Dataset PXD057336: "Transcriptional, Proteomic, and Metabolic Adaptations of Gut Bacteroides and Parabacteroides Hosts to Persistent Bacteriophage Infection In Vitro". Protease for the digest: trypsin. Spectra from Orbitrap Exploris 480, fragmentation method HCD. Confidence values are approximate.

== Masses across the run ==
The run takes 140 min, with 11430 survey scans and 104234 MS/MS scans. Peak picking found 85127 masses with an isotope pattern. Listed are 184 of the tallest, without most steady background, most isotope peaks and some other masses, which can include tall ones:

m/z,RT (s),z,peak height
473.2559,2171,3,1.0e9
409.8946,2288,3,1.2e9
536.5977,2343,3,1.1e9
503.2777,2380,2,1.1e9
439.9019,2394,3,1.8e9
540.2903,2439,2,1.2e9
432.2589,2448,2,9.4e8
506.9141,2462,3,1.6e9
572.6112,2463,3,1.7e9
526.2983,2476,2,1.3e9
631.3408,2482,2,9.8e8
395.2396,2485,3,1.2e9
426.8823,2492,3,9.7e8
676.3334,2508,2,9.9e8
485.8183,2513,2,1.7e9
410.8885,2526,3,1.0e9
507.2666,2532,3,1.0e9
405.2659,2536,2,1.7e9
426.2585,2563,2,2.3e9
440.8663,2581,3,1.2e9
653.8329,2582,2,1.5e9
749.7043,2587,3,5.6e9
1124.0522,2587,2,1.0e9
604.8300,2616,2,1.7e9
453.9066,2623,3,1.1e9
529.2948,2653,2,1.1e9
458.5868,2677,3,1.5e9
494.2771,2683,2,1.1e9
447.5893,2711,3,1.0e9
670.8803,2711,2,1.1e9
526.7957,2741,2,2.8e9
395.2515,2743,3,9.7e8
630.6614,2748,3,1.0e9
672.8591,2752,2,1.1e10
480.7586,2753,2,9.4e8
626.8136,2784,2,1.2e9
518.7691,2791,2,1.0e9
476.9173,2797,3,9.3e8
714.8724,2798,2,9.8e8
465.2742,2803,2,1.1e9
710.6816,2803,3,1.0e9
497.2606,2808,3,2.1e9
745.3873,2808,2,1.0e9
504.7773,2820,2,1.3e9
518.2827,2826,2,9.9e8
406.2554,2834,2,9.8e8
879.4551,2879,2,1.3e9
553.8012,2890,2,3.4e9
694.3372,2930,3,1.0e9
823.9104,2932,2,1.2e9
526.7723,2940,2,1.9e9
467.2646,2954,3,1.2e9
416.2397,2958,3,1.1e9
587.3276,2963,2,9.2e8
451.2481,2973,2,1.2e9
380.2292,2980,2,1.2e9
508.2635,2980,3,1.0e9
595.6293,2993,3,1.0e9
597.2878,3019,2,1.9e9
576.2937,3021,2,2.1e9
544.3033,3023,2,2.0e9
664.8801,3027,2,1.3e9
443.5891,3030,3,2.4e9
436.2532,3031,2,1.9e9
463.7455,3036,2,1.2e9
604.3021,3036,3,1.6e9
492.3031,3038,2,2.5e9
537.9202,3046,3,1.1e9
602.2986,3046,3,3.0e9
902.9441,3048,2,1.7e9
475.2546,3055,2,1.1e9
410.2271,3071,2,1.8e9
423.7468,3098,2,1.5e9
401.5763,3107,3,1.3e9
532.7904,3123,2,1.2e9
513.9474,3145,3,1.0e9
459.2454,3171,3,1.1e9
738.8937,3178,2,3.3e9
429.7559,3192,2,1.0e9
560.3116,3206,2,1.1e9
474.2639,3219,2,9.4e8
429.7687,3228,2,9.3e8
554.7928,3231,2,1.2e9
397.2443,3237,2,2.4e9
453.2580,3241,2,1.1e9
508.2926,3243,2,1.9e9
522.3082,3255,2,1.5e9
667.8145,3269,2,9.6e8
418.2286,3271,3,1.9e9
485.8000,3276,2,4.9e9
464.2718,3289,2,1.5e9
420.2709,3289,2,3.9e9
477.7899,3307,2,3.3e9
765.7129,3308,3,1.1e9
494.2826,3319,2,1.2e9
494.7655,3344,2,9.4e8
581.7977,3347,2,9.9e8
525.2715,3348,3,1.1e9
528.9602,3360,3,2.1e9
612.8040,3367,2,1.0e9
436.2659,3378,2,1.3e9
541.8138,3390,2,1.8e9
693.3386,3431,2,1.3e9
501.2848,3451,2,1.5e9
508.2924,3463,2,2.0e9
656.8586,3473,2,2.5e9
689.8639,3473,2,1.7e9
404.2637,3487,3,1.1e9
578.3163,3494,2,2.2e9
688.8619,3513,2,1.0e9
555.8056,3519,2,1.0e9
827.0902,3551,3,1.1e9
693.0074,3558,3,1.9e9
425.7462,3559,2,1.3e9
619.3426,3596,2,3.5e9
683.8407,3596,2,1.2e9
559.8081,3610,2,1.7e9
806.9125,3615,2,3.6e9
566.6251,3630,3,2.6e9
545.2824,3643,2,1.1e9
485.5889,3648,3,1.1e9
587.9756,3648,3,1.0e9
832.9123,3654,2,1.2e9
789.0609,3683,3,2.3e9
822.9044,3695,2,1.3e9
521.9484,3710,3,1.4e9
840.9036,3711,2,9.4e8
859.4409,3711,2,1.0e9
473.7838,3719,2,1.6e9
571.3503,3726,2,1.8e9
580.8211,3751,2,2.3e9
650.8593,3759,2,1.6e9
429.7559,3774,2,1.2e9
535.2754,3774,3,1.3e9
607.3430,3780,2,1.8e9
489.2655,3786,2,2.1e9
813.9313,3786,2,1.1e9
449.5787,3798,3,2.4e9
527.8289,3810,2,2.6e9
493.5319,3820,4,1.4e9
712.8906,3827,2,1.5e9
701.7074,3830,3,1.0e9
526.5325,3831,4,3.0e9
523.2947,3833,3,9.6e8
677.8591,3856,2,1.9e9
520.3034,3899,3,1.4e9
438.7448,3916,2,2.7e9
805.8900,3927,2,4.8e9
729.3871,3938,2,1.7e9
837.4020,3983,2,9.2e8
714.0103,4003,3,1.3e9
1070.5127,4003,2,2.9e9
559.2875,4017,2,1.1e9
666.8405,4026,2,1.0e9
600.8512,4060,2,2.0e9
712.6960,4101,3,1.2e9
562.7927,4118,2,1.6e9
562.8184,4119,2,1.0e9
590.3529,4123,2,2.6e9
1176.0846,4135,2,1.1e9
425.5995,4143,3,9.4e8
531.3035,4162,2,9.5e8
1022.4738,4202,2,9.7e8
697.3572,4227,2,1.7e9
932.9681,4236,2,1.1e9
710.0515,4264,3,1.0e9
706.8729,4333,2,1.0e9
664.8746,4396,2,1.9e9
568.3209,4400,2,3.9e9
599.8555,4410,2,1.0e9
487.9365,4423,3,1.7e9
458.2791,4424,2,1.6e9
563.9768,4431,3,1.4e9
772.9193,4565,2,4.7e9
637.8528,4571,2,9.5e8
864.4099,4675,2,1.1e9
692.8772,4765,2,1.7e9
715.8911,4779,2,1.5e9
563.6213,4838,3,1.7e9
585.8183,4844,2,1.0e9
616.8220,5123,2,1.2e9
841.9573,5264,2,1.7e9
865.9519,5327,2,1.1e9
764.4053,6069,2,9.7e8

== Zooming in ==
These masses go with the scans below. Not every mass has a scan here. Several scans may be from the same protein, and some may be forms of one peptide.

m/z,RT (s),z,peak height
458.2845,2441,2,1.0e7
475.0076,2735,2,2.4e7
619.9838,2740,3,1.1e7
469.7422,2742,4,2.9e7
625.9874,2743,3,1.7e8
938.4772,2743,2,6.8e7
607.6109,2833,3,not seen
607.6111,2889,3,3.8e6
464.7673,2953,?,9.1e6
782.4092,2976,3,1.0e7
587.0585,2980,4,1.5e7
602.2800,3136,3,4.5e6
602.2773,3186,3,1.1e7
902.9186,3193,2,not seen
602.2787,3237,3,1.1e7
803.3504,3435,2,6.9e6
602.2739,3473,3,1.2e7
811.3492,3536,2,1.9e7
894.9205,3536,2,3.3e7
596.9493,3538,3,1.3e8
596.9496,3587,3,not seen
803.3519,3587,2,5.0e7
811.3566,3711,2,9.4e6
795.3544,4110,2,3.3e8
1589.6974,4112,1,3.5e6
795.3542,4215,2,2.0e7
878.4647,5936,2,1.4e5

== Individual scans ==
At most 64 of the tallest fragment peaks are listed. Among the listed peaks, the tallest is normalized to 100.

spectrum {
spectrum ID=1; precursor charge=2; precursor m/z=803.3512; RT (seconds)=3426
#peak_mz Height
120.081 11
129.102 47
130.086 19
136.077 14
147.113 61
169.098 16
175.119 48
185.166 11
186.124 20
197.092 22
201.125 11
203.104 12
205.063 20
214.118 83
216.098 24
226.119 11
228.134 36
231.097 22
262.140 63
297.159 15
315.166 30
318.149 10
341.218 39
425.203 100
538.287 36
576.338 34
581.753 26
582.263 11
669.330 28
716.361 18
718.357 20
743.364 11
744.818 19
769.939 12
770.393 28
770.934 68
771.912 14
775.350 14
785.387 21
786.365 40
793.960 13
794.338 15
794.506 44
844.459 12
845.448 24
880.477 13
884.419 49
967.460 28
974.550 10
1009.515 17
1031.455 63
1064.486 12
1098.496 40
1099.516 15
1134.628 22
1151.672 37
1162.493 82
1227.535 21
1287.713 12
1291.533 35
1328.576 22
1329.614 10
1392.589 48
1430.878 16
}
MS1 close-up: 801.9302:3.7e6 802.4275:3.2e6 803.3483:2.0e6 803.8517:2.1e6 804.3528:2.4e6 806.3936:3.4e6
Ion assignments: 147.113 [y1], 262.140 [y2], 425.203 [y3], 538.287 [y4], 669.330 [y5], 884.419 [y7], 1031.455 [y8], 1162.493 [y9], 581.753 [y9^2], 1291.533 [y10], 1392.589 [y11], 214.118 [b2], 315.166 [b3], 129.102 [y1-18], 130.086 [y1-17], 967.460 [y8-64], 1098.496 [y9-64], 1227.535 [y10-64], 744.818 [y12-18^2], 197.092 [b2-17], 297.159 [b3-18], 186.124 [a2], 203.104 [internal-TE-28], 216.098 [internal-NT], 231.097 [internal-TE], 136.077 [Y immonium]
Possible sequences:
1) VNTEMM[Oxidation]NTMIYDK | secure
From: Cell surface protein (DWX27_23740, A0AAQ0LIL2, Bacteroides intestinalis)

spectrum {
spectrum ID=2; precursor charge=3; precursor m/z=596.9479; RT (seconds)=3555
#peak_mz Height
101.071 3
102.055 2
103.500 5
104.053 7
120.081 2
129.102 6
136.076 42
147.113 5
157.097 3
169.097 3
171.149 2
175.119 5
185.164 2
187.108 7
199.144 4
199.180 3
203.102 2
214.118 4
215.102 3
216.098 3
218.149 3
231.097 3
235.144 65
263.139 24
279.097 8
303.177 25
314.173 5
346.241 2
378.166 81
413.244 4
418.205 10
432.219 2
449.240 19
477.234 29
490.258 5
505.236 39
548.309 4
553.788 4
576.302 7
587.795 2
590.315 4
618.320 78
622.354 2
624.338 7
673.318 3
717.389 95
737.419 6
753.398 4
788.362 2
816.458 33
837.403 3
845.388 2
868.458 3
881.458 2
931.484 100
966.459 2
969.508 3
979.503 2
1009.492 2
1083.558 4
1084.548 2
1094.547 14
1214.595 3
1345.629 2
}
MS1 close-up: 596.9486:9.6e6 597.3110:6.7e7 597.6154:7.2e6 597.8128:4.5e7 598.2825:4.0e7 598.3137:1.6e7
Against scan 1, the neutral mass is about 183.13 Da heavier. The peaks in common include that scan's b2 and y1. Moved by the same mass, divided by the ion's charge: scan 1's y8 to 1214.595 (y10 here), y9 to 1345.629 (y11 here), y9^2 to 673.318 (y11^2 here).
Ion assignments: 147.113 [y1], 218.149 [y2], 346.241 [y3], 624.338 [y5], 737.419 [y6], 868.458 [y7], 969.508 [y8], 1083.558 [y9], 1214.595 [y10], 1345.629 [y11], 673.318 [y11^2], 788.362 [y13^2], 845.388 [y14^2], 214.118 [b2], 129.102 [y1-18], 102.055 [E immonium], 104.053 [M immonium], 136.076 [Y immonium]
Possible sequences:
1) VNTEMMNTMIYDKAK | probable
From: Cell surface protein (DWX27_23740, A0AAQ0LIL2, Bacteroides intestinalis)
Probably co-isolated: VYDVVISDGAR [z=2] - 175.119 [y1], 263.139 [b2], 303.177 [y3], 378.166 [b3], 418.205 [y4], 477.234 [b4], 505.236 [y5], 576.302 [b5], 618.320 [y6], 717.389 [y7], 816.458 [y8], 931.484 [y9], 1094.547 [y10]

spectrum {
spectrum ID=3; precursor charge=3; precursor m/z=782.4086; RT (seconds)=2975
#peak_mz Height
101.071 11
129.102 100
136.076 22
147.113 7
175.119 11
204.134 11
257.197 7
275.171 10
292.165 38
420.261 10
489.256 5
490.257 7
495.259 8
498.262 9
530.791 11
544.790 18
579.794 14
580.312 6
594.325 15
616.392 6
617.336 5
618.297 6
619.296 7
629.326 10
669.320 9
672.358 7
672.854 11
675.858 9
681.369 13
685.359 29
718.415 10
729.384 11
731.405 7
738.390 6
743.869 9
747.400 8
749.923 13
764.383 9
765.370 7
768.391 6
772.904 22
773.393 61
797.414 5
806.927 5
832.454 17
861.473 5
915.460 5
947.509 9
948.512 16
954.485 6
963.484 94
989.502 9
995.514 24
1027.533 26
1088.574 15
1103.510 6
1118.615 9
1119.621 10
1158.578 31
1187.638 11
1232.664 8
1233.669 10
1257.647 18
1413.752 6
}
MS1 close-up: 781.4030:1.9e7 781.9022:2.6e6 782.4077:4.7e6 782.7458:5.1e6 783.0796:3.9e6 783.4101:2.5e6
Ion assignments: 147.113 [y1], 204.134 [y2], 275.171 [y3], 731.405 [y7], 832.454 [y8], 995.514 [y9], 498.262 [y9^2], 1158.578 [y10], 579.794 [y10^2], 1257.647 [y11], 629.326 [y11^2], 806.927 [y16^2], 963.484 [y19^2], 1027.533 [y20^2], 685.359 [y20^3], 292.165 [b2], 420.261 [b3], 989.502 [b10], 495.259 [b10^2], 1088.574 [b11], 544.790 [b11^2], 1187.638 [b12], 594.325 [b12^2], 675.858 [b13^2], 129.102 [y1-18], 489.256 [y9-18^2], 954.485 [y19-18^2], 915.460 [b9-17], 257.197 [internal-KK], 136.076 [Y immonium]
Possible sequences:
1) YKKPTDGAAGVVYYTDKNVAGK | secure
From: Cell surface protein (DWX27_23740, A0AAQ0LIL2, Bacteroides intestinalis)

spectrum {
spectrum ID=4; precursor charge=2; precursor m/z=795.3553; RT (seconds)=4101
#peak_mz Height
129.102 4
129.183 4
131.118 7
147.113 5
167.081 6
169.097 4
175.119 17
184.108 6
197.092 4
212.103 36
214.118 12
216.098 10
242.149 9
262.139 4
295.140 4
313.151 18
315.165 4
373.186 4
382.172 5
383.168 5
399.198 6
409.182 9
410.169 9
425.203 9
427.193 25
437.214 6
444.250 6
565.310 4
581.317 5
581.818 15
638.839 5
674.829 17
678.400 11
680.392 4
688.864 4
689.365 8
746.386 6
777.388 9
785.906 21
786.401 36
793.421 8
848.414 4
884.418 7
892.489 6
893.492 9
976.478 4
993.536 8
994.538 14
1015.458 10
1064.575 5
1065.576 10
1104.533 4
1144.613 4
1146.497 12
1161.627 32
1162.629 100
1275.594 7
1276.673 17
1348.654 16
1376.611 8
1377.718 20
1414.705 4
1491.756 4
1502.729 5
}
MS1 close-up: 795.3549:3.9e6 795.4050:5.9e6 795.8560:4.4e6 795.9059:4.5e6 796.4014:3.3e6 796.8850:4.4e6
Compared with scan 1, this peptide measures about 15.99 Da lighter. Recurring here: scan 1's b2, b3, y1, y2, y3 and y7. Shifted by that mass: scan 1's y8 to 1015.458, y9 to 1146.497.
Ion assignments: 147.113 [y1], 262.139 [y2], 425.203 [y3], 884.418 [y7], 1015.458 [y8], 1146.497 [y9], 214.118 [b2], 315.165 [b3], 129.102 [y1-18], 197.092 [b2-17]
Possible sequences:
1) VNTEMMNTMIYDK | probable
From: Cell surface protein (DWX27_23740, A0AAQ0LIL2, Bacteroides intestinalis)
Probably co-isolated: LQPFQQFEQPAEK [z=2] - 242.149 [b2], 848.414 [y7], 976.478 [y8], 1104.533 [y9], 1348.654 [y11]

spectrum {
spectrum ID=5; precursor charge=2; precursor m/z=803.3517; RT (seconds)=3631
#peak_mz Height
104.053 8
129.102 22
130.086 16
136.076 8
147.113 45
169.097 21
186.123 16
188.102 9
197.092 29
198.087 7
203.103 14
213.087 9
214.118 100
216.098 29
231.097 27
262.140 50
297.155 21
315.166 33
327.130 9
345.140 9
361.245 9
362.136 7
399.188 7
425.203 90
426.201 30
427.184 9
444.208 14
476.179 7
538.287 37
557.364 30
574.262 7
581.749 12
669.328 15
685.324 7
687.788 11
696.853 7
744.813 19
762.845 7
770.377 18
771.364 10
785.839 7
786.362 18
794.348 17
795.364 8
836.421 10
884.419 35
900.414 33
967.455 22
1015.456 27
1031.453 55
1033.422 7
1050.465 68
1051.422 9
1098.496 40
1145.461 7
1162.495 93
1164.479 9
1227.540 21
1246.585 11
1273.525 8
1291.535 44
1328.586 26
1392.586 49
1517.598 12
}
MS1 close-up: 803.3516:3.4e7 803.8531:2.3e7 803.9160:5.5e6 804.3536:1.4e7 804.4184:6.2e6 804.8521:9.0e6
Same precursor as scan 1, but 3 min later. Recurring here: that scan's y4, y5, y7, y8, y9, y9^2, y10 and y11.
Ion assignments: 147.113 [y1], 262.140 [y2], 425.203 [y3], 538.287 [y4], 669.328 [y5], 770.377 [y6], 884.419 [y7], 1031.453 [y8], 1162.495 [y9], 581.749 [y9^2], 1291.535 [y10], 1392.586 [y11], 214.118 [b2], 315.166 [b3], 444.208 [b4], 129.102 [y1-18], 130.086 [y1-17], 967.455 [y8-64], 1098.496 [y9-64], 1145.461 [y9-17], 1227.540 [y10-64], 1273.525 [y10-18], 1328.586 [y11-64], 687.788 [y11-18^2], 744.813 [y12-18^2], 197.092 [b2-17], 297.155 [b3-18], 426.201 [b4-18], 427.184 [b4-17], 1164.479 [b10-17], 186.123 [a2], 794.348 [precursor-18^2], 188.102 [internal-NT-28], 198.087 [internal-NT-18], 203.103 [internal-TE-28], 213.087 [internal-TE-18], 216.098 [internal-NT], 231.097 [internal-TE], 327.130 [internal-NTE-18], 345.140 [internal-NTE], 362.136 [internal-TEM], 476.179 [internal-NTEM], 104.053 [M immonium], 136.076 [Y immonium]
Possible sequences:
1) VNTEMM[Oxidation]NTMIYDK | favoured
2) VNTEMMNTM[Oxidation]IYDK | outside chance
3) VNTEM[Oxidation]MNTMIYDK | outside chance
The doubt is over which residue is modified.
From: Cell surface protein (DWX27_23740, A0AAQ0LIL2, Bacteroides intestinalis)

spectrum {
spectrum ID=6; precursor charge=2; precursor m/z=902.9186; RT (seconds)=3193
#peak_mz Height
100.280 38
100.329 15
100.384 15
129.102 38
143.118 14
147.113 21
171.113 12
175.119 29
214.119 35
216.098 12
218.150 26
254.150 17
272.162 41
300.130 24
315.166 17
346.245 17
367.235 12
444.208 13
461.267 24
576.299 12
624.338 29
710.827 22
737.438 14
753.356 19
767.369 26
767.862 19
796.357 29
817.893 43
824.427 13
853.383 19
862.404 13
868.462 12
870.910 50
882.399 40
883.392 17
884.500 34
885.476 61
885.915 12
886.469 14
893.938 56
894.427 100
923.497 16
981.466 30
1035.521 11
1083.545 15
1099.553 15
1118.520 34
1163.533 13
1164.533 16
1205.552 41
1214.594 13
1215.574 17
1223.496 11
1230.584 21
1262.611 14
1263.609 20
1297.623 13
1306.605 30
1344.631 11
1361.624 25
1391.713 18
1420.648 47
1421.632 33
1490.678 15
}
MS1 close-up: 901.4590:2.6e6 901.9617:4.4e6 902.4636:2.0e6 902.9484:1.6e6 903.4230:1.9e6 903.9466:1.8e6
Against scan 2, this peptide measures about 16.00 Da heavier. The peaks in common include scan 2's b2, y1, y2, y3, y5, y7 and y9. Shifted by that mass, divided by the ion's charge: that scan's y10 to 1230.584, y11 to 1361.624, y13^2 to 796.357, y14^2 to 853.383.
Ion assignments: 147.113 [y1], 218.150 [y2], 346.245 [y3], 461.267 [y4], 624.338 [y5], 868.462 [y7], 1083.545 [y9], 1230.584 [y10], 1361.624 [y11], 1490.678 [y12], 796.357 [y13^2], 853.383 [y14^2], 214.119 [b2], 315.166 [b3], 444.208 [b4], 129.102 [y1-18], 1297.623 [y11-64]
Possible sequences:
1) VNTEMM[Oxidation]NTMIYDKAK | favoured
2) VNTEM[Oxidation]MNTMIYDKAK | outside chance
The doubt is over which residue is modified.
From: Cell surface protein (DWX27_23740, A0AAQ0LIL2, Bacteroides intestinalis)

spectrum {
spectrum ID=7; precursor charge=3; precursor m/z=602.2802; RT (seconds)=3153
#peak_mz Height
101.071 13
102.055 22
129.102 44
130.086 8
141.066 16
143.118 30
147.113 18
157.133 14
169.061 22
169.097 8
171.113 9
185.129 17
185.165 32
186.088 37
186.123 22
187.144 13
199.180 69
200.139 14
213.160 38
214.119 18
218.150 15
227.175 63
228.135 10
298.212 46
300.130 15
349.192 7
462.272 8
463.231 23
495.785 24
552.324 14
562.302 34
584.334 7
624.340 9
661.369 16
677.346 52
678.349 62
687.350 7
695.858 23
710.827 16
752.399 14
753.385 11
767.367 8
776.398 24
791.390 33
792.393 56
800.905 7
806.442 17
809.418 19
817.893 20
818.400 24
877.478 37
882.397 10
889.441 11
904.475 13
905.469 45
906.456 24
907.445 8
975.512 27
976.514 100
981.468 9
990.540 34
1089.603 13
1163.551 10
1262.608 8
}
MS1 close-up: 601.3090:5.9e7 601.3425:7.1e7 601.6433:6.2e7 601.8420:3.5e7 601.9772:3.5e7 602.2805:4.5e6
Ion assignments: 147.113 [y1], 218.150 [y2], 624.340 [y5], 214.119 [b2], 129.102 [y1-18], 130.086 [y1-17], 200.139 [y2-18], 186.123 [a2], 102.055 [E immonium]
Possible sequences:
1) VNTEMMNTM[Oxidation]IYDKAK | uncertain
2) VNTEMM[Oxidation]NTMIYDKAK | outside chance
3) VNTEM[Oxidation]MNTMIYDKAK | outside chance
The doubt is over which residue is modified.
From: Cell surface protein (DWX27_23740, A0AAQ0LIL2, Bacteroides intestinalis)

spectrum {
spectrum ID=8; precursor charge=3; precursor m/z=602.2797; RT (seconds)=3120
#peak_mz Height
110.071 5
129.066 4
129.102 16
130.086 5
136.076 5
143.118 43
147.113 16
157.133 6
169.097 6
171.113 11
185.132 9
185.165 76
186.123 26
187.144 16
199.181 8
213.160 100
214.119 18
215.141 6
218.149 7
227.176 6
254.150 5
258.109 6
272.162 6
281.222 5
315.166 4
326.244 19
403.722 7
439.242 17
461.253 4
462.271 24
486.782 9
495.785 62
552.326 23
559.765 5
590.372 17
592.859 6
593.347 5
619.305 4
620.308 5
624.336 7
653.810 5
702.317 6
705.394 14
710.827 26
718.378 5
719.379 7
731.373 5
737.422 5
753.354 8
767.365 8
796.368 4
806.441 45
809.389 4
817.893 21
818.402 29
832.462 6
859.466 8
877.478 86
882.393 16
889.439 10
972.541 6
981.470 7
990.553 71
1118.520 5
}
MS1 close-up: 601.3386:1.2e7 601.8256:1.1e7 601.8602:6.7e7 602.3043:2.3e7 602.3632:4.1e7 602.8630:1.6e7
Ion assignments: 147.113 [y1], 218.149 [y2], 624.336 [y5], 737.422 [y6], 796.368 [y13^2], 214.119 [b2], 315.166 [b3], 129.102 [y1-18], 130.086 [y1-17], 186.123 [a2], 136.076 [Y immonium]
Possible sequences:
1) VNTEMMNTM[Oxidation]IYDKAK | uncertain
2) VNTEMM[Oxidation]NTMIYDKAK | outside chance
3) VNTEM[Oxidation]MNTMIYDKAK | outside chance
The doubt is over which residue is modified.
From: Cell surface protein (DWX27_23740, A0AAQ0LIL2, Bacteroides intestinalis)
Probably co-isolated: VLIATDKPFAK [z=2] - 213.160 [b2], 326.244 [b3], 462.271 [y4], 705.394 [y6], 806.441 [y7], 877.478 [y8]

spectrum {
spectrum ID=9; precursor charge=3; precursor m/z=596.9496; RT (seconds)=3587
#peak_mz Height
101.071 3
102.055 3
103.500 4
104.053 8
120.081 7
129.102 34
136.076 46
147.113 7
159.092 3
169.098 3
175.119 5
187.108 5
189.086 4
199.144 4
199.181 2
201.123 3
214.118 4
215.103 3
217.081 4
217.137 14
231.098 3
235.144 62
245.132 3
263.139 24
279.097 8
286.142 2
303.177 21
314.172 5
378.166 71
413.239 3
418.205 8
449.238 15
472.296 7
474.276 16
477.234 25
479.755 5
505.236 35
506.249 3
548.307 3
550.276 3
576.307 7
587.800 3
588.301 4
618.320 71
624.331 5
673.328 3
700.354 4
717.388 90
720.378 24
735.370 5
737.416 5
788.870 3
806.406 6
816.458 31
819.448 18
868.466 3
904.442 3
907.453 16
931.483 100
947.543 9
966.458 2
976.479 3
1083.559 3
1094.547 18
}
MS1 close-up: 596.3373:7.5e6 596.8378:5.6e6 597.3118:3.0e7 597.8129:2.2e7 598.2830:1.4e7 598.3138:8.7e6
The same precursor as scan 2. Recurring here: that scan's b2, y1, y5, y6, y7, y9 and y11^2.
Ion assignments: 147.113 [y1], 624.331 [y5], 737.416 [y6], 868.466 [y7], 1083.559 [y9], 673.328 [y11^2], 214.118 [b2], 129.102 [y1-18], 201.123 [y2-17], 102.055 [E immonium], 104.053 [M immonium], 136.076 [Y immonium]
Possible sequences:
1) VNTEMMNTMIYDKAK | probable
From: Cell surface protein (DWX27_23740, A0AAQ0LIL2, Bacteroides intestinalis)
Probably co-isolated: VYDVVISDGAR [z=2] - 175.119 [y1], 263.139 [b2], 303.177 [y3], 378.166 [b3], 418.205 [y4], 477.234 [b4], 505.236 [y5], 618.320 [y6], 717.388 [y7], 816.458 [y8], 931.483 [y9], 1094.547 [y10]

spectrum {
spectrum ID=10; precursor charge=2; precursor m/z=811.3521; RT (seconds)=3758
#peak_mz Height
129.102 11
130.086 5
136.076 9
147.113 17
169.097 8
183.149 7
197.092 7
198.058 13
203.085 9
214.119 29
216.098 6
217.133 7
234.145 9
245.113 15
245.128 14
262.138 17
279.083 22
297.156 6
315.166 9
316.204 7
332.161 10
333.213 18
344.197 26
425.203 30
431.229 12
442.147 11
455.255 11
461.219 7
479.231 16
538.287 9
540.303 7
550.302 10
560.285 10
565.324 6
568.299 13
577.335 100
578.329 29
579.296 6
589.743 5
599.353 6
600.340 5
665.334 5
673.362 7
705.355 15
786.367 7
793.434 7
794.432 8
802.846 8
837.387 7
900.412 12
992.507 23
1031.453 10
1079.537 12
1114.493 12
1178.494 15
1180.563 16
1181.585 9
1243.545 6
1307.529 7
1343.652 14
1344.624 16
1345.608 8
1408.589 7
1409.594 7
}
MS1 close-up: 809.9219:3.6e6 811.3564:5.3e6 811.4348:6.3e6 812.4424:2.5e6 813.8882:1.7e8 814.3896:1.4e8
Compared with scan 1, this peptide measures about 16.00 Da heavier. Recurring here: that scan's b2, b3, y1, y2, y3, y4 and y8. Shifted by that mass, divided by the ion's charge: that scan's y7 to 900.412, y9 to 1178.494, y9^2 to 589.743, y10 to 1307.529, y11 to 1408.589.
Ion assignments: 147.113 [y1], 262.138 [y2], 425.203 [y3], 538.287 [y4], 786.367 [y6], 900.412 [y7], 1031.453 [y8], 1178.494 [y9], 589.743 [y9^2], 1307.529 [y10], 1408.589 [y11], 214.119 [b2], 315.166 [b3], 129.102 [y1-18], 130.086 [y1-17], 245.113 [y2-17], 1114.493 [y9-64], 197.092 [b2-17], 297.156 [b3-18], 136.076 [Y immonium], 1409.594 [y11 M+1]
Possible sequences:
1) VNTEM[Oxidation]MNTM[Oxidation]IYDK | probable
2) VNTEMM[Oxidation]NTM[Oxidation]IYDK | outside chance
The doubt is over which residue is modified.
From: Cell surface protein (DWX27_23740, A0AAQ0LIL2, Bacteroides intestinalis)

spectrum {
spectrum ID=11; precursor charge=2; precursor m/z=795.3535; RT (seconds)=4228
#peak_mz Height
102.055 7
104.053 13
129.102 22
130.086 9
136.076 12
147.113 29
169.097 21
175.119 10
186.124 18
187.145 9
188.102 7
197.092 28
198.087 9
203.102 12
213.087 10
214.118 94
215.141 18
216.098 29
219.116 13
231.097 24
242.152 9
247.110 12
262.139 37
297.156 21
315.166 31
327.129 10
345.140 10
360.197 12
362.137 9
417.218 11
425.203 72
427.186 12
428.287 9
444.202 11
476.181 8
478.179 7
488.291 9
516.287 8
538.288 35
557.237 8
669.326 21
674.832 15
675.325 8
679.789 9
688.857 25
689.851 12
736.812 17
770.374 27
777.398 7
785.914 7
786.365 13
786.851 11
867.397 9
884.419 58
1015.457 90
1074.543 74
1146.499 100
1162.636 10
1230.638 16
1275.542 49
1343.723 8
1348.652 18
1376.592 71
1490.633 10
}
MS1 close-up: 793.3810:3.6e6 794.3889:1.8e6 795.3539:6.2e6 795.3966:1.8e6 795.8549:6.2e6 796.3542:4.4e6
The same precursor as scan 4, but 2 min later. The peaks in common include scan 4's b2, b3, y1, y2, y3, y7, y8 and y9.
Ion assignments: 147.113 [y1], 262.139 [y2], 425.203 [y3], 538.288 [y4], 669.326 [y5], 770.374 [y6], 884.419 [y7], 1015.457 [y8], 1146.499 [y9], 1275.542 [y10], 1376.592 [y11], 1490.633 [y12], 214.118 [b2], 315.166 [b3], 129.102 [y1-18], 130.086 [y1-17], 867.397 [y7-17], 679.789 [y11-18^2], 736.812 [y12-18^2], 197.092 [b2-17], 297.156 [b3-18], 427.186 [b4-17], 557.237 [b5-18], 186.124 [a2], 188.102 [internal-NT-28], 198.087 [internal-NT-18], 203.102 [internal-TE-28], 213.087 [internal-TE-18], 216.098 [internal-NT], 231.097 [internal-TE], 327.129 [internal-NTE-18], 345.140 [internal-NTE], 362.137 [internal-TEM], 476.181 [internal-NTEM], 478.179 [internal-MMNT], 102.055 [E immonium], 104.053 [M immonium], 136.076 [Y immonium]
Possible sequences:
1) VNTEMMNTMIYDK | secure
From: Cell surface protein (DWX27_23740, A0AAQ0LIL2, Bacteroides intestinalis)

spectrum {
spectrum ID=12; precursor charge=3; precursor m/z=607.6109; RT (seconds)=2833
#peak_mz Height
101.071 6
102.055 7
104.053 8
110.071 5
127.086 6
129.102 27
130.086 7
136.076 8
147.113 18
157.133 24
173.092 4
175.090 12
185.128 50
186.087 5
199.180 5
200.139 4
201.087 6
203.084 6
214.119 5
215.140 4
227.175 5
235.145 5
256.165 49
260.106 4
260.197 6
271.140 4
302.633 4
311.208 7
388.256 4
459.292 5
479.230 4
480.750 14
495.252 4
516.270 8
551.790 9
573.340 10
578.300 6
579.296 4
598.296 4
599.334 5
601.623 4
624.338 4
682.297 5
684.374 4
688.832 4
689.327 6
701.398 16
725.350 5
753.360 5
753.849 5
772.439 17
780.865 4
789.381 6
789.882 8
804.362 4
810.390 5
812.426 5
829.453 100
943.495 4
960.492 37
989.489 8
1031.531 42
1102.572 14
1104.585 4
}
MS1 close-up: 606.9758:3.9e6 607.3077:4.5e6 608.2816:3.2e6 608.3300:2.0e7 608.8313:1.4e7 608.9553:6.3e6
Ion assignments: 147.113 [y1], 624.338 [y5], 689.327 [y11^2], 753.849 [y12^2], 804.362 [y13^2], 214.119 [b2], 129.102 [y1-18], 130.086 [y1-17], 200.139 [y2-18], 102.055 [E immonium], 104.053 [M immonium], 136.076 [Y immonium]
Possible sequences:
1) VNTEMM[Oxidation]NTM[Oxidation]IYDKAK | outside chance
2) VNTEM[Oxidation]MNTM[Oxidation]IYDKAK | outside chance
3) VNTEM[Oxidation]M[Oxidation]NTMIYDKAK | outside chance
The doubt is over which residue is modified.
From: Cell surface protein (DWX27_23740, A0AAQ0LIL2, Bacteroides intestinalis)
Probably co-isolated: LAAMGAQNAQLK [z=2] - 185.128 [b2], 256.165 [b3], 260.197 [y2], 388.256 [y3], 459.292 [y4], 573.340 [y5], 701.398 [y6], 772.439 [y7], 829.453 [y8], 960.492 [y9], 1031.531 [y10], 1102.572 [y11]

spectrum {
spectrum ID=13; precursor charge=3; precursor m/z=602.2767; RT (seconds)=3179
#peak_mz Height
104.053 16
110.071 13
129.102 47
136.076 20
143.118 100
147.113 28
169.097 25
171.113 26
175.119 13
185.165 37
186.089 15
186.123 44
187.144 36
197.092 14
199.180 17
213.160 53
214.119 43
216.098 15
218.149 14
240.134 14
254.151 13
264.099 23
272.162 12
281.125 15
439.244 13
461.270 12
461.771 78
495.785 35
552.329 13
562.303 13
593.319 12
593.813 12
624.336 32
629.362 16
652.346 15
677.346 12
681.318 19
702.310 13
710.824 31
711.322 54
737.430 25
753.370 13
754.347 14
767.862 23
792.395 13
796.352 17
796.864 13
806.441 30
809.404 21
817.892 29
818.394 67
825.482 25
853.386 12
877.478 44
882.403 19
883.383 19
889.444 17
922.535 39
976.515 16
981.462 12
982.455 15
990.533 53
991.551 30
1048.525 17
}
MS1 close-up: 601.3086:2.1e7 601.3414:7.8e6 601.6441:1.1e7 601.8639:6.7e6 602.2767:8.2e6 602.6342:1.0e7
Ion assignments: 147.113 [y1], 218.149 [y2], 461.270 [y4], 624.336 [y5], 737.430 [y6], 681.318 [y11^2], 796.352 [y13^2], 853.386 [y14^2], 214.119 [b2], 129.102 [y1-18], 197.092 [b2-17], 186.123 [a2], 104.053 [M immonium], 136.076 [Y immonium]
Possible sequences:
1) VNTEMM[Oxidation]NTMIYDKAK | outside chance
2) VNTEMMNTM[Oxidation]IYDKAK | outside chance
3) VNTEM[Oxidation]MNTMIYDKAK | outside chance
The doubt is over which residue is modified.
From: Cell surface protein (DWX27_23740, A0AAQ0LIL2, Bacteroides intestinalis)

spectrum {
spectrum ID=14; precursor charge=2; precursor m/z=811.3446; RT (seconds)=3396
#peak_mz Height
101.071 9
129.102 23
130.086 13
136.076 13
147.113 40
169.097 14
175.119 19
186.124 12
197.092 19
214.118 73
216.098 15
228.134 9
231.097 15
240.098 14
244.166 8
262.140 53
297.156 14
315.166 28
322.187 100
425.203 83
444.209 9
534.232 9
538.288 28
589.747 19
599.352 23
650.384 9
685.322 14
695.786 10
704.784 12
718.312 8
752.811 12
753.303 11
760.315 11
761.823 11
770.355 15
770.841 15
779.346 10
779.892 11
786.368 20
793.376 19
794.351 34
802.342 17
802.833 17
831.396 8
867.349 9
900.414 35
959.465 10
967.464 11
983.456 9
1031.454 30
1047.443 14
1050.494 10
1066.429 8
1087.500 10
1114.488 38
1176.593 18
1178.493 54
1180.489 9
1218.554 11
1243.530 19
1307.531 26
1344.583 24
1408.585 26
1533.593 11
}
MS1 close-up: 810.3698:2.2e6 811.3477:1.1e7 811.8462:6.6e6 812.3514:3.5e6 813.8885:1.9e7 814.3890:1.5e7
The same precursor as scan 10, but 6 min earlier. A modification may sit on another residue here, which would move the fragments between the two sites. The peaks in common include scan 10's y3, y4, y6, y7, y9, y9^2, y10 and y11.
Ion assignments: 147.113 [y1], 262.140 [y2], 425.203 [y3], 538.288 [y4], 685.322 [y5], 786.368 [y6], 900.414 [y7], 1047.443 [y8], 1178.493 [y9], 589.747 [y9^2], 1307.531 [y10], 1408.585 [y11], 214.118 [b2], 315.166 [b3], 444.209 [b4], 129.102 [y1-18], 130.086 [y1-17], 983.456 [y8-64], 1114.488 [y9-64], 1243.530 [y10-64], 1344.583 [y11-64], 695.786 [y11-18^2], 752.811 [y12-18^2], 753.303 [y12-17^2], 197.092 [b2-17], 297.156 [b3-18], 186.124 [a2], 779.346 [precursor-64^2], 802.342 [precursor-18^2], 802.833 [precursor-17^2], 216.098 [internal-NT], 231.097 [internal-TE], 136.076 [Y immonium]
Possible sequences:
1) VNTEMM[Oxidation]NTM[Oxidation]IYDK | uncertain
2) VNTEM[Oxidation]MNTM[Oxidation]IYDK | uncertain
The doubt is over which residue is modified.
From: Cell surface protein (DWX27_23740, A0AAQ0LIL2, Bacteroides intestinalis)

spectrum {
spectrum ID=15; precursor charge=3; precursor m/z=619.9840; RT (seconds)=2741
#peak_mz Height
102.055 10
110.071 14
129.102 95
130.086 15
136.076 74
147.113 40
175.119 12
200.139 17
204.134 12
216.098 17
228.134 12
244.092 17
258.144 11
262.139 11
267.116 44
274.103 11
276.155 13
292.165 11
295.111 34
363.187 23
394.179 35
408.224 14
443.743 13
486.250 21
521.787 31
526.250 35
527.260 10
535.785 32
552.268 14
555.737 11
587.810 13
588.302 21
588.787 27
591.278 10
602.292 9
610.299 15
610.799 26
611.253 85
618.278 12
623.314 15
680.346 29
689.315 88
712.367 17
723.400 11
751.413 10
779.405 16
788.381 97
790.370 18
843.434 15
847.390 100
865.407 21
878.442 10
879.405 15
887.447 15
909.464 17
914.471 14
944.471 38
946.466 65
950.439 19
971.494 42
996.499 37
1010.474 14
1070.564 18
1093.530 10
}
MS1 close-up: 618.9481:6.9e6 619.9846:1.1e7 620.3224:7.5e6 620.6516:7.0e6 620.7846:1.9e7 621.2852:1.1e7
Ion assignments: 147.113 [y1], 262.139 [y2], 363.187 [y3], 526.250 [y4], 689.315 [y5], 788.381 [y6], 887.447 [y7], 944.471 [y8], 292.165 [b2], 843.434 [b8], 914.471 [b9], 971.494 [b10], 486.250 [b10^2], 1070.564 [b11], 535.785 [b11^2], 129.102 [y1-18], 130.086 [y1-17], 228.134 [internal-AGV], 136.076 [Y immonium]
Possible sequences:
1) YKKPTD[Dehydrated]GAAGVVYYTDK | uncertain
2) YKKPT[Dehydrated]DGAAGVVYYTDK | outside chance
The doubt is over which residue is modified.
From: Cell surface protein (DWX27_23740, A0AAQ0LIL2, Bacteroides intestinalis)

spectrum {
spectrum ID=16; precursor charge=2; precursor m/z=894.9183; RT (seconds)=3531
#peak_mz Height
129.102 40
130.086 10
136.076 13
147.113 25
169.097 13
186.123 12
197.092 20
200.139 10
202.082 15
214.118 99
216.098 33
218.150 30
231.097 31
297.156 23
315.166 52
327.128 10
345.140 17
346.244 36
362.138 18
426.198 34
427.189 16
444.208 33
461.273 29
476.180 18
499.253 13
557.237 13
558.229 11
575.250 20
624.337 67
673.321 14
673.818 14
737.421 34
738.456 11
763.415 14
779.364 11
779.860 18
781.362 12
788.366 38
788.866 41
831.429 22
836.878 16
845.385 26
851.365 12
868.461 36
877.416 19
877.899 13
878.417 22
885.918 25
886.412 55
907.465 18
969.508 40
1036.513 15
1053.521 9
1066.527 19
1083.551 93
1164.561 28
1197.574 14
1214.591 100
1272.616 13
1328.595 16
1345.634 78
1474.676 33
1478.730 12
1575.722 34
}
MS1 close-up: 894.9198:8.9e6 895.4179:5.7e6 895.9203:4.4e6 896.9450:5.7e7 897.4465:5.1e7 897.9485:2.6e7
Same neutral mass as scan 2, in a different charge state and at about the same time. The peaks in common include that scan's y7, y8, y9, y10, y11, y11^2, y13^2 and y14^2.
Ion assignments: 147.113 [y1], 218.150 [y2], 346.244 [y3], 461.273 [y4], 624.337 [y5], 737.421 [y6], 868.461 [y7], 969.508 [y8], 1083.551 [y9], 1214.591 [y10], 1345.634 [y11], 673.321 [y11^2], 1474.676 [y12], 1575.722 [y13], 788.366 [y13^2], 845.385 [y14^2], 214.118 [b2], 315.166 [b3], 444.208 [b4], 575.250 [b5], 129.102 [y1-18], 130.086 [y1-17], 200.139 [y2-18], 1066.527 [y9-17], 1197.574 [y10-17], 1328.595 [y11-17], 779.364 [y13-18^2], 779.860 [y13-17^2], 836.878 [y14-17^2], 197.092 [b2-17], 297.156 [b3-18], 426.198 [b4-18], 557.237 [b5-18], 558.229 [b5-17], 186.123 [a2], 885.918 [precursor-18^2], 886.412 [precursor-17^2], 216.098 [internal-NT], 231.097 [internal-TE], 327.128 [internal-NTE-18], 345.140 [internal-NTE], 362.138 [internal-TEM], 476.180 [internal-NTEM], 136.076 [Y immonium], 673.818 [y11^2 M+1], 788.866 [y13^2 M+1]
Possible sequences:
1) VNTEMMNTMIYDKAK | secure
From: Cell surface protein (DWX27_23740, A0AAQ0LIL2, Bacteroides intestinalis)

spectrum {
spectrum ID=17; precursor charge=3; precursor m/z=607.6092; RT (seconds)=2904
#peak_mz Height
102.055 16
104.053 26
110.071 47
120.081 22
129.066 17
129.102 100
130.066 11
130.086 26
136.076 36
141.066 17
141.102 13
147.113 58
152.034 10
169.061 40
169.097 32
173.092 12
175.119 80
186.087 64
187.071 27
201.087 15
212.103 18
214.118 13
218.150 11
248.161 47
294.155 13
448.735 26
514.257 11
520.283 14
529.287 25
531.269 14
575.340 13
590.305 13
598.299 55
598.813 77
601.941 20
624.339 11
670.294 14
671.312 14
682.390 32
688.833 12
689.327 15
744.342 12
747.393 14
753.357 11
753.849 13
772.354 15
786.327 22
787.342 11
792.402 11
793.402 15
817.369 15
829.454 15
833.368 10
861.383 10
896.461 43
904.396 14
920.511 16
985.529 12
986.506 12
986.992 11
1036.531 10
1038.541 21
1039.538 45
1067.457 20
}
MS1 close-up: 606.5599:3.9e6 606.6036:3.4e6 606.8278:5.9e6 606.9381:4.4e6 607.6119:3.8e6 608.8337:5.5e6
Ion assignments: 147.113 [y1], 218.150 [y2], 624.339 [y5], 689.327 [y11^2], 753.849 [y12^2], 861.383 [y14^2], 214.118 [b2], 129.102 [y1-18], 130.086 [y1-17], 601.941 [precursor-17^3], 102.055 [E immonium], 104.053 [M immonium], 136.076 [Y immonium]
Possible sequences:
1) VNTEMM[Oxidation]NTM[Oxidation]IYDKAK | outside chance
2) VNTEM[Oxidation]MNTM[Oxidation]IYDKAK | outside chance
3) VNTEM[Oxidation]M[Oxidation]NTMIYDKAK | outside chance
The doubt is over which residue is modified.
From: Cell surface protein (DWX27_23740, A0AAQ0LIL2, Bacteroides intestinalis)

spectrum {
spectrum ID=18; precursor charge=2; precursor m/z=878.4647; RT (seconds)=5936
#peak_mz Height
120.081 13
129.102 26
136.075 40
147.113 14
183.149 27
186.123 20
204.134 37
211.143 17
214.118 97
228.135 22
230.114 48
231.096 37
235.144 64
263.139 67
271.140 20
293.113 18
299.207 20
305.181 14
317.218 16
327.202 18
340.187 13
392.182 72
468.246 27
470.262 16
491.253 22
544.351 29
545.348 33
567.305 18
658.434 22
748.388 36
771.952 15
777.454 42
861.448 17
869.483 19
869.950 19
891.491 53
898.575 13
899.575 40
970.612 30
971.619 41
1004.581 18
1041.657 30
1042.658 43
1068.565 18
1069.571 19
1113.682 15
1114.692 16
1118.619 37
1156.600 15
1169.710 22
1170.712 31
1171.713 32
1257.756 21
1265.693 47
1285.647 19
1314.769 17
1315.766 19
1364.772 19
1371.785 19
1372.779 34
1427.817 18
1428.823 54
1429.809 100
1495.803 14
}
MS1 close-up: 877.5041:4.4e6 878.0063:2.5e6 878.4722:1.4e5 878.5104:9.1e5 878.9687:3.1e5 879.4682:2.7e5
Ion assignments: 147.113 [y1], 305.181 [y3], 468.246 [y4], 567.305 [y5], 777.454 [y7], 891.491 [y8], 1004.581 [y9], 1118.619 [y10], 1265.693 [y11], 1364.772 [y12], 263.139 [b2], 392.182 [b3], 491.253 [b4], 129.102 [y1-18], 235.144 [a2], 869.950 [precursor-17^2], 120.081 [F immonium], 136.075 [Y immonium]
Possible sequences:
1) VYEVFNINPIVYGTK | probable
From: Cell surface protein (DWX27_23740, A0AAQ0LIL2, Bacteroides intestinalis)
Probably co-isolated: GGVIGGGSGAAAGAIIGGLIGK [z=2] - 204.134 [y2], 214.118 [b3], 317.218 [y3], 327.202 [b4], 898.575 [y10]

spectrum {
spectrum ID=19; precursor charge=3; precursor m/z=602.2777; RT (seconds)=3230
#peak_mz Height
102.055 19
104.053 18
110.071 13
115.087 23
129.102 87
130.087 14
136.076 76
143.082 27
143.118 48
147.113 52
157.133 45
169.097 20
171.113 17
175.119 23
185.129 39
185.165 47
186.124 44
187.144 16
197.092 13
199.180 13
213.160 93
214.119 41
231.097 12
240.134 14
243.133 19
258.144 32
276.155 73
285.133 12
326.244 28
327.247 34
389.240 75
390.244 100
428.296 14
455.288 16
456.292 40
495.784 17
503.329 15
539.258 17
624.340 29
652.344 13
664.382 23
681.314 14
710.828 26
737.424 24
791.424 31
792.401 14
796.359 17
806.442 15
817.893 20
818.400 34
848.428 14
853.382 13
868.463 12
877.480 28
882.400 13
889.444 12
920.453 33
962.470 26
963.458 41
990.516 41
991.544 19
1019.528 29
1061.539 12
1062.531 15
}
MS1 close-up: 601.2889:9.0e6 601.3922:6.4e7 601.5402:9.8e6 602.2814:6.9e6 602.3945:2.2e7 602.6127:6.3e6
Compared with scan 9, the neutral mass is about 15.98 Da heavier. Shared peaks include that scan's b2, y1, y5, y6 and y7. Shifted by that mass, divided by the ion's charge: scan 9's y11^2 to 681.314.
Ion assignments: 147.113 [y1], 624.340 [y5], 737.424 [y6], 868.463 [y7], 681.314 [y11^2], 796.359 [y13^2], 853.382 [y14^2], 214.119 [b2], 129.102 [y1-18], 130.087 [y1-17], 197.092 [b2-17], 186.124 [a2], 102.055 [E immonium], 104.053 [M immonium], 136.076 [Y immonium]
Possible sequences:
1) VNTEMM[Oxidation]NTMIYDKAK | uncertain
2) VNTEM[Oxidation]MNTMIYDKAK | outside chance
The doubt is over which residue is modified.
From: Cell surface protein (DWX27_23740, A0AAQ0LIL2, Bacteroides intestinalis)

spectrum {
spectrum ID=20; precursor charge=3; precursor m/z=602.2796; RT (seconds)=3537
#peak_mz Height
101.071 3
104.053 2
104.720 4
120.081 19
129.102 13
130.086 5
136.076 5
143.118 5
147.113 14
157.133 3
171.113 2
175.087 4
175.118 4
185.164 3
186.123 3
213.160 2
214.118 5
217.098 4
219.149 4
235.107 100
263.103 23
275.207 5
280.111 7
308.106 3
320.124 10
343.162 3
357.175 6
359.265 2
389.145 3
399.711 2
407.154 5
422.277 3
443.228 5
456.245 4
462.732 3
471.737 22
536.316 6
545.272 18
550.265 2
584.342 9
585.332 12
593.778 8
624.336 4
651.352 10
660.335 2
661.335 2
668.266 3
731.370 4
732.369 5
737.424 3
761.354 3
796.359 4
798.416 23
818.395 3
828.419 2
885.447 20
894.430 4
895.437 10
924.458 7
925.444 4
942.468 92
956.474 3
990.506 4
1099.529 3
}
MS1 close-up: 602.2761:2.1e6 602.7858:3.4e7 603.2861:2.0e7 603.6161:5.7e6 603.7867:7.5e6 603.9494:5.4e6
Relative to scan 9, the neutral mass is about 15.99 Da heavier. Shared peaks include that scan's b2, y1, y5 and y6. Moved by the same mass: scan 9's y9 to 1099.529.
Ion assignments: 147.113 [y1], 624.336 [y5], 737.424 [y6], 1099.529 [y9], 796.359 [y13^2], 214.118 [b2], 129.102 [y1-18], 130.086 [y1-17], 186.123 [a2], 104.053 [M immonium], 136.076 [Y immonium]
Possible sequences:
1) VNTEMMNTM[Oxidation]IYDKAK | favoured
2) VNTEMM[Oxidation]NTMIYDKAK | outside chance
3) VNTEM[Oxidation]MNTMIYDKAK | outside chance
The doubt is over which residue is modified.
From: Cell surface protein (DWX27_23740, A0AAQ0LIL2, Bacteroides intestinalis)
Probably co-isolated: DFGSFDNFKK [z=2] - 263.103 [b2], 275.207 [y2], 320.124 [b3], 407.154 [b4], 422.277 [y3], 536.316 [y4], 798.416 [y6], 885.447 [y7], 942.468 [y8]

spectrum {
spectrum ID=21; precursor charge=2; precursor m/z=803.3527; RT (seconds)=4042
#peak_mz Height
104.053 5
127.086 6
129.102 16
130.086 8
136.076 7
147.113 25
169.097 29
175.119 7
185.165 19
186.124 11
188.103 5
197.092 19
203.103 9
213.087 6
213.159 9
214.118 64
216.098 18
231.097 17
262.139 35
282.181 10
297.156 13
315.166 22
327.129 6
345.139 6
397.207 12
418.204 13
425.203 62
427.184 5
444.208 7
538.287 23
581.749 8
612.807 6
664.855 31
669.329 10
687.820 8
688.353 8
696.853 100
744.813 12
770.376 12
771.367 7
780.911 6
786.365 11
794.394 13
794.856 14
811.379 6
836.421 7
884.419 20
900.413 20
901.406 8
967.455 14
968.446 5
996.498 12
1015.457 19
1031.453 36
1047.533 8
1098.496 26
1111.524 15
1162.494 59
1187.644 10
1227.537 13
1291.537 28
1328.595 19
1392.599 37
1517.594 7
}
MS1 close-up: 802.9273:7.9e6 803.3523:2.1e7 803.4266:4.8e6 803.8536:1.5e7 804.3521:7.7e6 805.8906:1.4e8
The same precursor as scan 1, but 10 min later. Recurring here: scan 1's y3, y4, y5, y7, y8, y9, y9^2 and y10.
Ion assignments: 147.113 [y1], 262.139 [y2], 425.203 [y3], 538.287 [y4], 669.329 [y5], 770.376 [y6], 884.419 [y7], 1031.453 [y8], 1162.494 [y9], 581.749 [y9^2], 1291.537 [y10], 214.118 [b2], 315.166 [b3], 444.208 [b4], 129.102 [y1-18], 130.086 [y1-17], 967.455 [y8-64], 1098.496 [y9-64], 1227.537 [y10-64], 744.813 [y12-18^2], 197.092 [b2-17], 297.156 [b3-18], 427.184 [b4-17], 186.124 [a2], 188.103 [internal-NT-28], 203.103 [internal-TE-28], 213.087 [internal-TE-18], 216.098 [internal-NT], 231.097 [internal-TE], 327.129 [internal-NTE-18], 345.139 [internal-NTE], 104.053 [M immonium], 136.076 [Y immonium]
Possible sequences:
1) VNTEMM[Oxidation]NTMIYDK | favoured
2) VNTEM[Oxidation]MNTMIYDK | outside chance
The doubt is over which residue is modified.
From: Cell surface protein (DWX27_23740, A0AAQ0LIL2, Bacteroides intestinalis)

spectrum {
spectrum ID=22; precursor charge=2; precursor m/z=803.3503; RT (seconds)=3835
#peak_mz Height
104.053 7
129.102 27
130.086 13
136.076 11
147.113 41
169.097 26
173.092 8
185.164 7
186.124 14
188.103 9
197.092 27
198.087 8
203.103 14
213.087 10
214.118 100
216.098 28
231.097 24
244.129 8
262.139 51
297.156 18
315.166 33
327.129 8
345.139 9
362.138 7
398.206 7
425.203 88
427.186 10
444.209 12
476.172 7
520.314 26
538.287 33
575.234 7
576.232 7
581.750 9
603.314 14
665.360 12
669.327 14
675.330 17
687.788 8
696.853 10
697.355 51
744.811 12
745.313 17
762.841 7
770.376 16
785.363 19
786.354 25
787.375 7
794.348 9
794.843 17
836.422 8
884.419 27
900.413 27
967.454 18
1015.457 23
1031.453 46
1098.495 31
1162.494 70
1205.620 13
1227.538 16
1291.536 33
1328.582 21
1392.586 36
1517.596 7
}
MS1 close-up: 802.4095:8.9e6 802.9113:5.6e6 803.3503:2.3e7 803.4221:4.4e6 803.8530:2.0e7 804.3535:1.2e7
Same precursor as scan 1, but 7 min later. Shared peaks include that scan's y4, y5, y7, y8, y9, y9^2, y10 and y11.
Ion assignments: 147.113 [y1], 262.139 [y2], 425.203 [y3], 538.287 [y4], 669.327 [y5], 770.376 [y6], 884.419 [y7], 1031.453 [y8], 1162.494 [y9], 581.750 [y9^2], 1291.536 [y10], 1392.586 [y11], 214.118 [b2], 315.166 [b3], 444.209 [b4], 129.102 [y1-18], 130.086 [y1-17], 244.129 [y2-18], 967.454 [y8-64], 1098.495 [y9-64], 1227.538 [y10-64], 1328.582 [y11-64], 687.788 [y11-18^2], 744.811 [y12-18^2], 197.092 [b2-17], 297.156 [b3-18], 427.186 [b4-17], 186.124 [a2], 794.348 [precursor-18^2], 794.843 [precursor-17^2], 188.103 [internal-NT-28], 198.087 [internal-NT-18], 203.103 [internal-TE-28], 213.087 [internal-TE-18], 216.098 [internal-NT], 231.097 [internal-TE], 327.129 [internal-NTE-18], 345.139 [internal-NTE], 362.138 [internal-TEM], 104.053 [M immonium], 136.076 [Y immonium], 745.313 [y12-18^2 M+1]
Possible sequences:
1) VNTEMM[Oxidation]NTMIYDK | favoured
2) VNTEM[Oxidation]MNTMIYDK | outside chance
The doubt is over which residue is modified.
From: Cell surface protein (DWX27_23740, A0AAQ0LIL2, Bacteroides intestinalis)

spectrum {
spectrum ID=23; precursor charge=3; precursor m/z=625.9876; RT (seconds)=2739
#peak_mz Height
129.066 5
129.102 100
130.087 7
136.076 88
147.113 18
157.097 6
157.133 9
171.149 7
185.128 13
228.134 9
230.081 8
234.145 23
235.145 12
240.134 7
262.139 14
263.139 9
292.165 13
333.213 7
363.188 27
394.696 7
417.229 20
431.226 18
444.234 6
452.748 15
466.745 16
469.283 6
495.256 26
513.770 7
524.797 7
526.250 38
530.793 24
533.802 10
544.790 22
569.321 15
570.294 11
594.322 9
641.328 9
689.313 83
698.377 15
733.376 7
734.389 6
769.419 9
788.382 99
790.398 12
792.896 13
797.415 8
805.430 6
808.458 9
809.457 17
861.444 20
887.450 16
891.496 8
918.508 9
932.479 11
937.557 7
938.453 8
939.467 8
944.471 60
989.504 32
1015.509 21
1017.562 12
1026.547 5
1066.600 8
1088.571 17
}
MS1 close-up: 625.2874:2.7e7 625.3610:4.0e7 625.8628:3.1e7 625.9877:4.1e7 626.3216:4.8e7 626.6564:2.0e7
Relative to scan 3, the neutral mass is about 469.26 Da lighter. The peaks in common include that scan's b2, b10, b10^2, b11, b11^2, b12^2 and y1. Shifted by that mass: that scan's y7 to 262.139 (y2 here), y8 to 363.188 (y3 here), y9 to 526.250 (y4 here), y10 to 689.313 (y5 here), y11 to 788.382 (y6 here).
Ion assignments: 147.113 [y1], 262.139 [y2], 363.188 [y3], 526.250 [y4], 689.313 [y5], 788.382 [y6], 394.696 [y6^2], 887.450 [y7], 944.471 [y8], 1015.509 [y9], 792.896 [y15^2], 292.165 [b2], 861.444 [b8], 431.226 [b8^2], 932.479 [b9], 466.745 [b9^2], 989.504 [b10], 495.256 [b10^2], 1088.571 [b11], 544.790 [b11^2], 594.322 [b12^2], 129.102 [y1-18], 130.087 [y1-17], 129.066 [internal-GA], 157.097 [internal-GV], 228.134 [internal-AGV], 235.145 [internal-VY-28], 263.139 [internal-VY], 136.076 [Y immonium]
Possible sequences:
1) YKKPTDGAAGVVYYTDK | secure
From: Cell surface protein (DWX27_23740, A0AAQ0LIL2, Bacteroides intestinalis)

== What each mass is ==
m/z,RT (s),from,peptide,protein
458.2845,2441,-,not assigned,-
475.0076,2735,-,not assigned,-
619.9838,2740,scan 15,YKKPTD[Dehydrated]GAAGVVYYTDK (site uncertain),Cell surface protein (A0AAQ0LIL2)
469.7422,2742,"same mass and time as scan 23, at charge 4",YKKPTDGAAGVVYYTDK,Cell surface protein (A0AAQ0LIL2)
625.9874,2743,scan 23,YKKPTDGAAGVVYYTDK,Cell surface protein (A0AAQ0LIL2)
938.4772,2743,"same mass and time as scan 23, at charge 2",YKKPTDGAAGVVYYTDK,Cell surface protein (A0AAQ0LIL2)
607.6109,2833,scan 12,VNTEMM[Oxidation]NTM[Oxidation]IYDKAK (site uncertain),Cell surface protein (A0AAQ0LIL2)
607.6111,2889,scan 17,VNTEMM[Oxidation]NTM[Oxidation]IYDKAK (site uncertain),Cell surface protein (A0AAQ0LIL2)
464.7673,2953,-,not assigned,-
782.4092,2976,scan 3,YKKPTDGAAGVVYYTDKNVAGK,Cell surface protein (A0AAQ0LIL2)
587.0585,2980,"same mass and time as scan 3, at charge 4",YKKPTDGAAGVVYYTDKNVAGK,Cell surface protein (A0AAQ0LIL2)
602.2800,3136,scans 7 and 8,VNTEMMNTM[Oxidation]IYDKAK (site uncertain),Cell surface protein (A0AAQ0LIL2)
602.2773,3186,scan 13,VNTEMM[Oxidation]NTMIYDKAK (site uncertain),Cell surface protein (A0AAQ0LIL2)
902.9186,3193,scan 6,VNTEMM[Oxidation]NTMIYDKAK (site uncertain),Cell surface protein (A0AAQ0LIL2)
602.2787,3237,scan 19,VNTEMM[Oxidation]NTMIYDKAK (site uncertain),Cell surface protein (A0AAQ0LIL2)
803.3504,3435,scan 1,VNTEMM[Oxidation]NTMIYDK,Cell surface protein (A0AAQ0LIL2)
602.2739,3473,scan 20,VNTEMMNTM[Oxidation]IYDKAK (site uncertain),Cell surface protein (A0AAQ0LIL2)
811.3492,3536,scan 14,VNTEMM[Oxidation]NTM[Oxidation]IYDK (site uncertain),Cell surface protein (A0AAQ0LIL2)
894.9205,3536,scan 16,VNTEMMNTMIYDKAK,Cell surface protein (A0AAQ0LIL2)
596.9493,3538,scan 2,VNTEMMNTMIYDKAK,Cell surface protein (A0AAQ0LIL2)
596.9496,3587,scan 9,VNTEMMNTMIYDKAK,Cell surface protein (A0AAQ0LIL2)
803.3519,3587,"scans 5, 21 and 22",VNTEMM[Oxidation]NTMIYDK (site uncertain),Cell surface protein (A0AAQ0LIL2)
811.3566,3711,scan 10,VNTEM[Oxidation]MNTM[Oxidation]IYDK (site uncertain),Cell surface protein (A0AAQ0LIL2)
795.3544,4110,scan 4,VNTEMMNTMIYDK,Cell surface protein (A0AAQ0LIL2)
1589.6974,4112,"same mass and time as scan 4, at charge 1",VNTEMMNTMIYDK,Cell surface protein (A0AAQ0LIL2)
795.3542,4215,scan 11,VNTEMMNTMIYDK,Cell surface protein (A0AAQ0LIL2)
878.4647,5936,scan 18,VYEVFNINPIVYGTK,Cell surface protein (A0AAQ0LIL2)

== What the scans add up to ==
- Scans 1, 2, 3, 4, 5, 6, 7, 8, 9, 10, 11, 12, 13, 14, 15, 16, 17, 18, 19, 20, 21, 22 and 23: 5 peptides of Cell surface protein (DWX27_23740, A0AAQ0LIL2, Bacteroides intestinalis). These scans cover residues 552-566, 671-685 and 716-737 of its 1050 residues.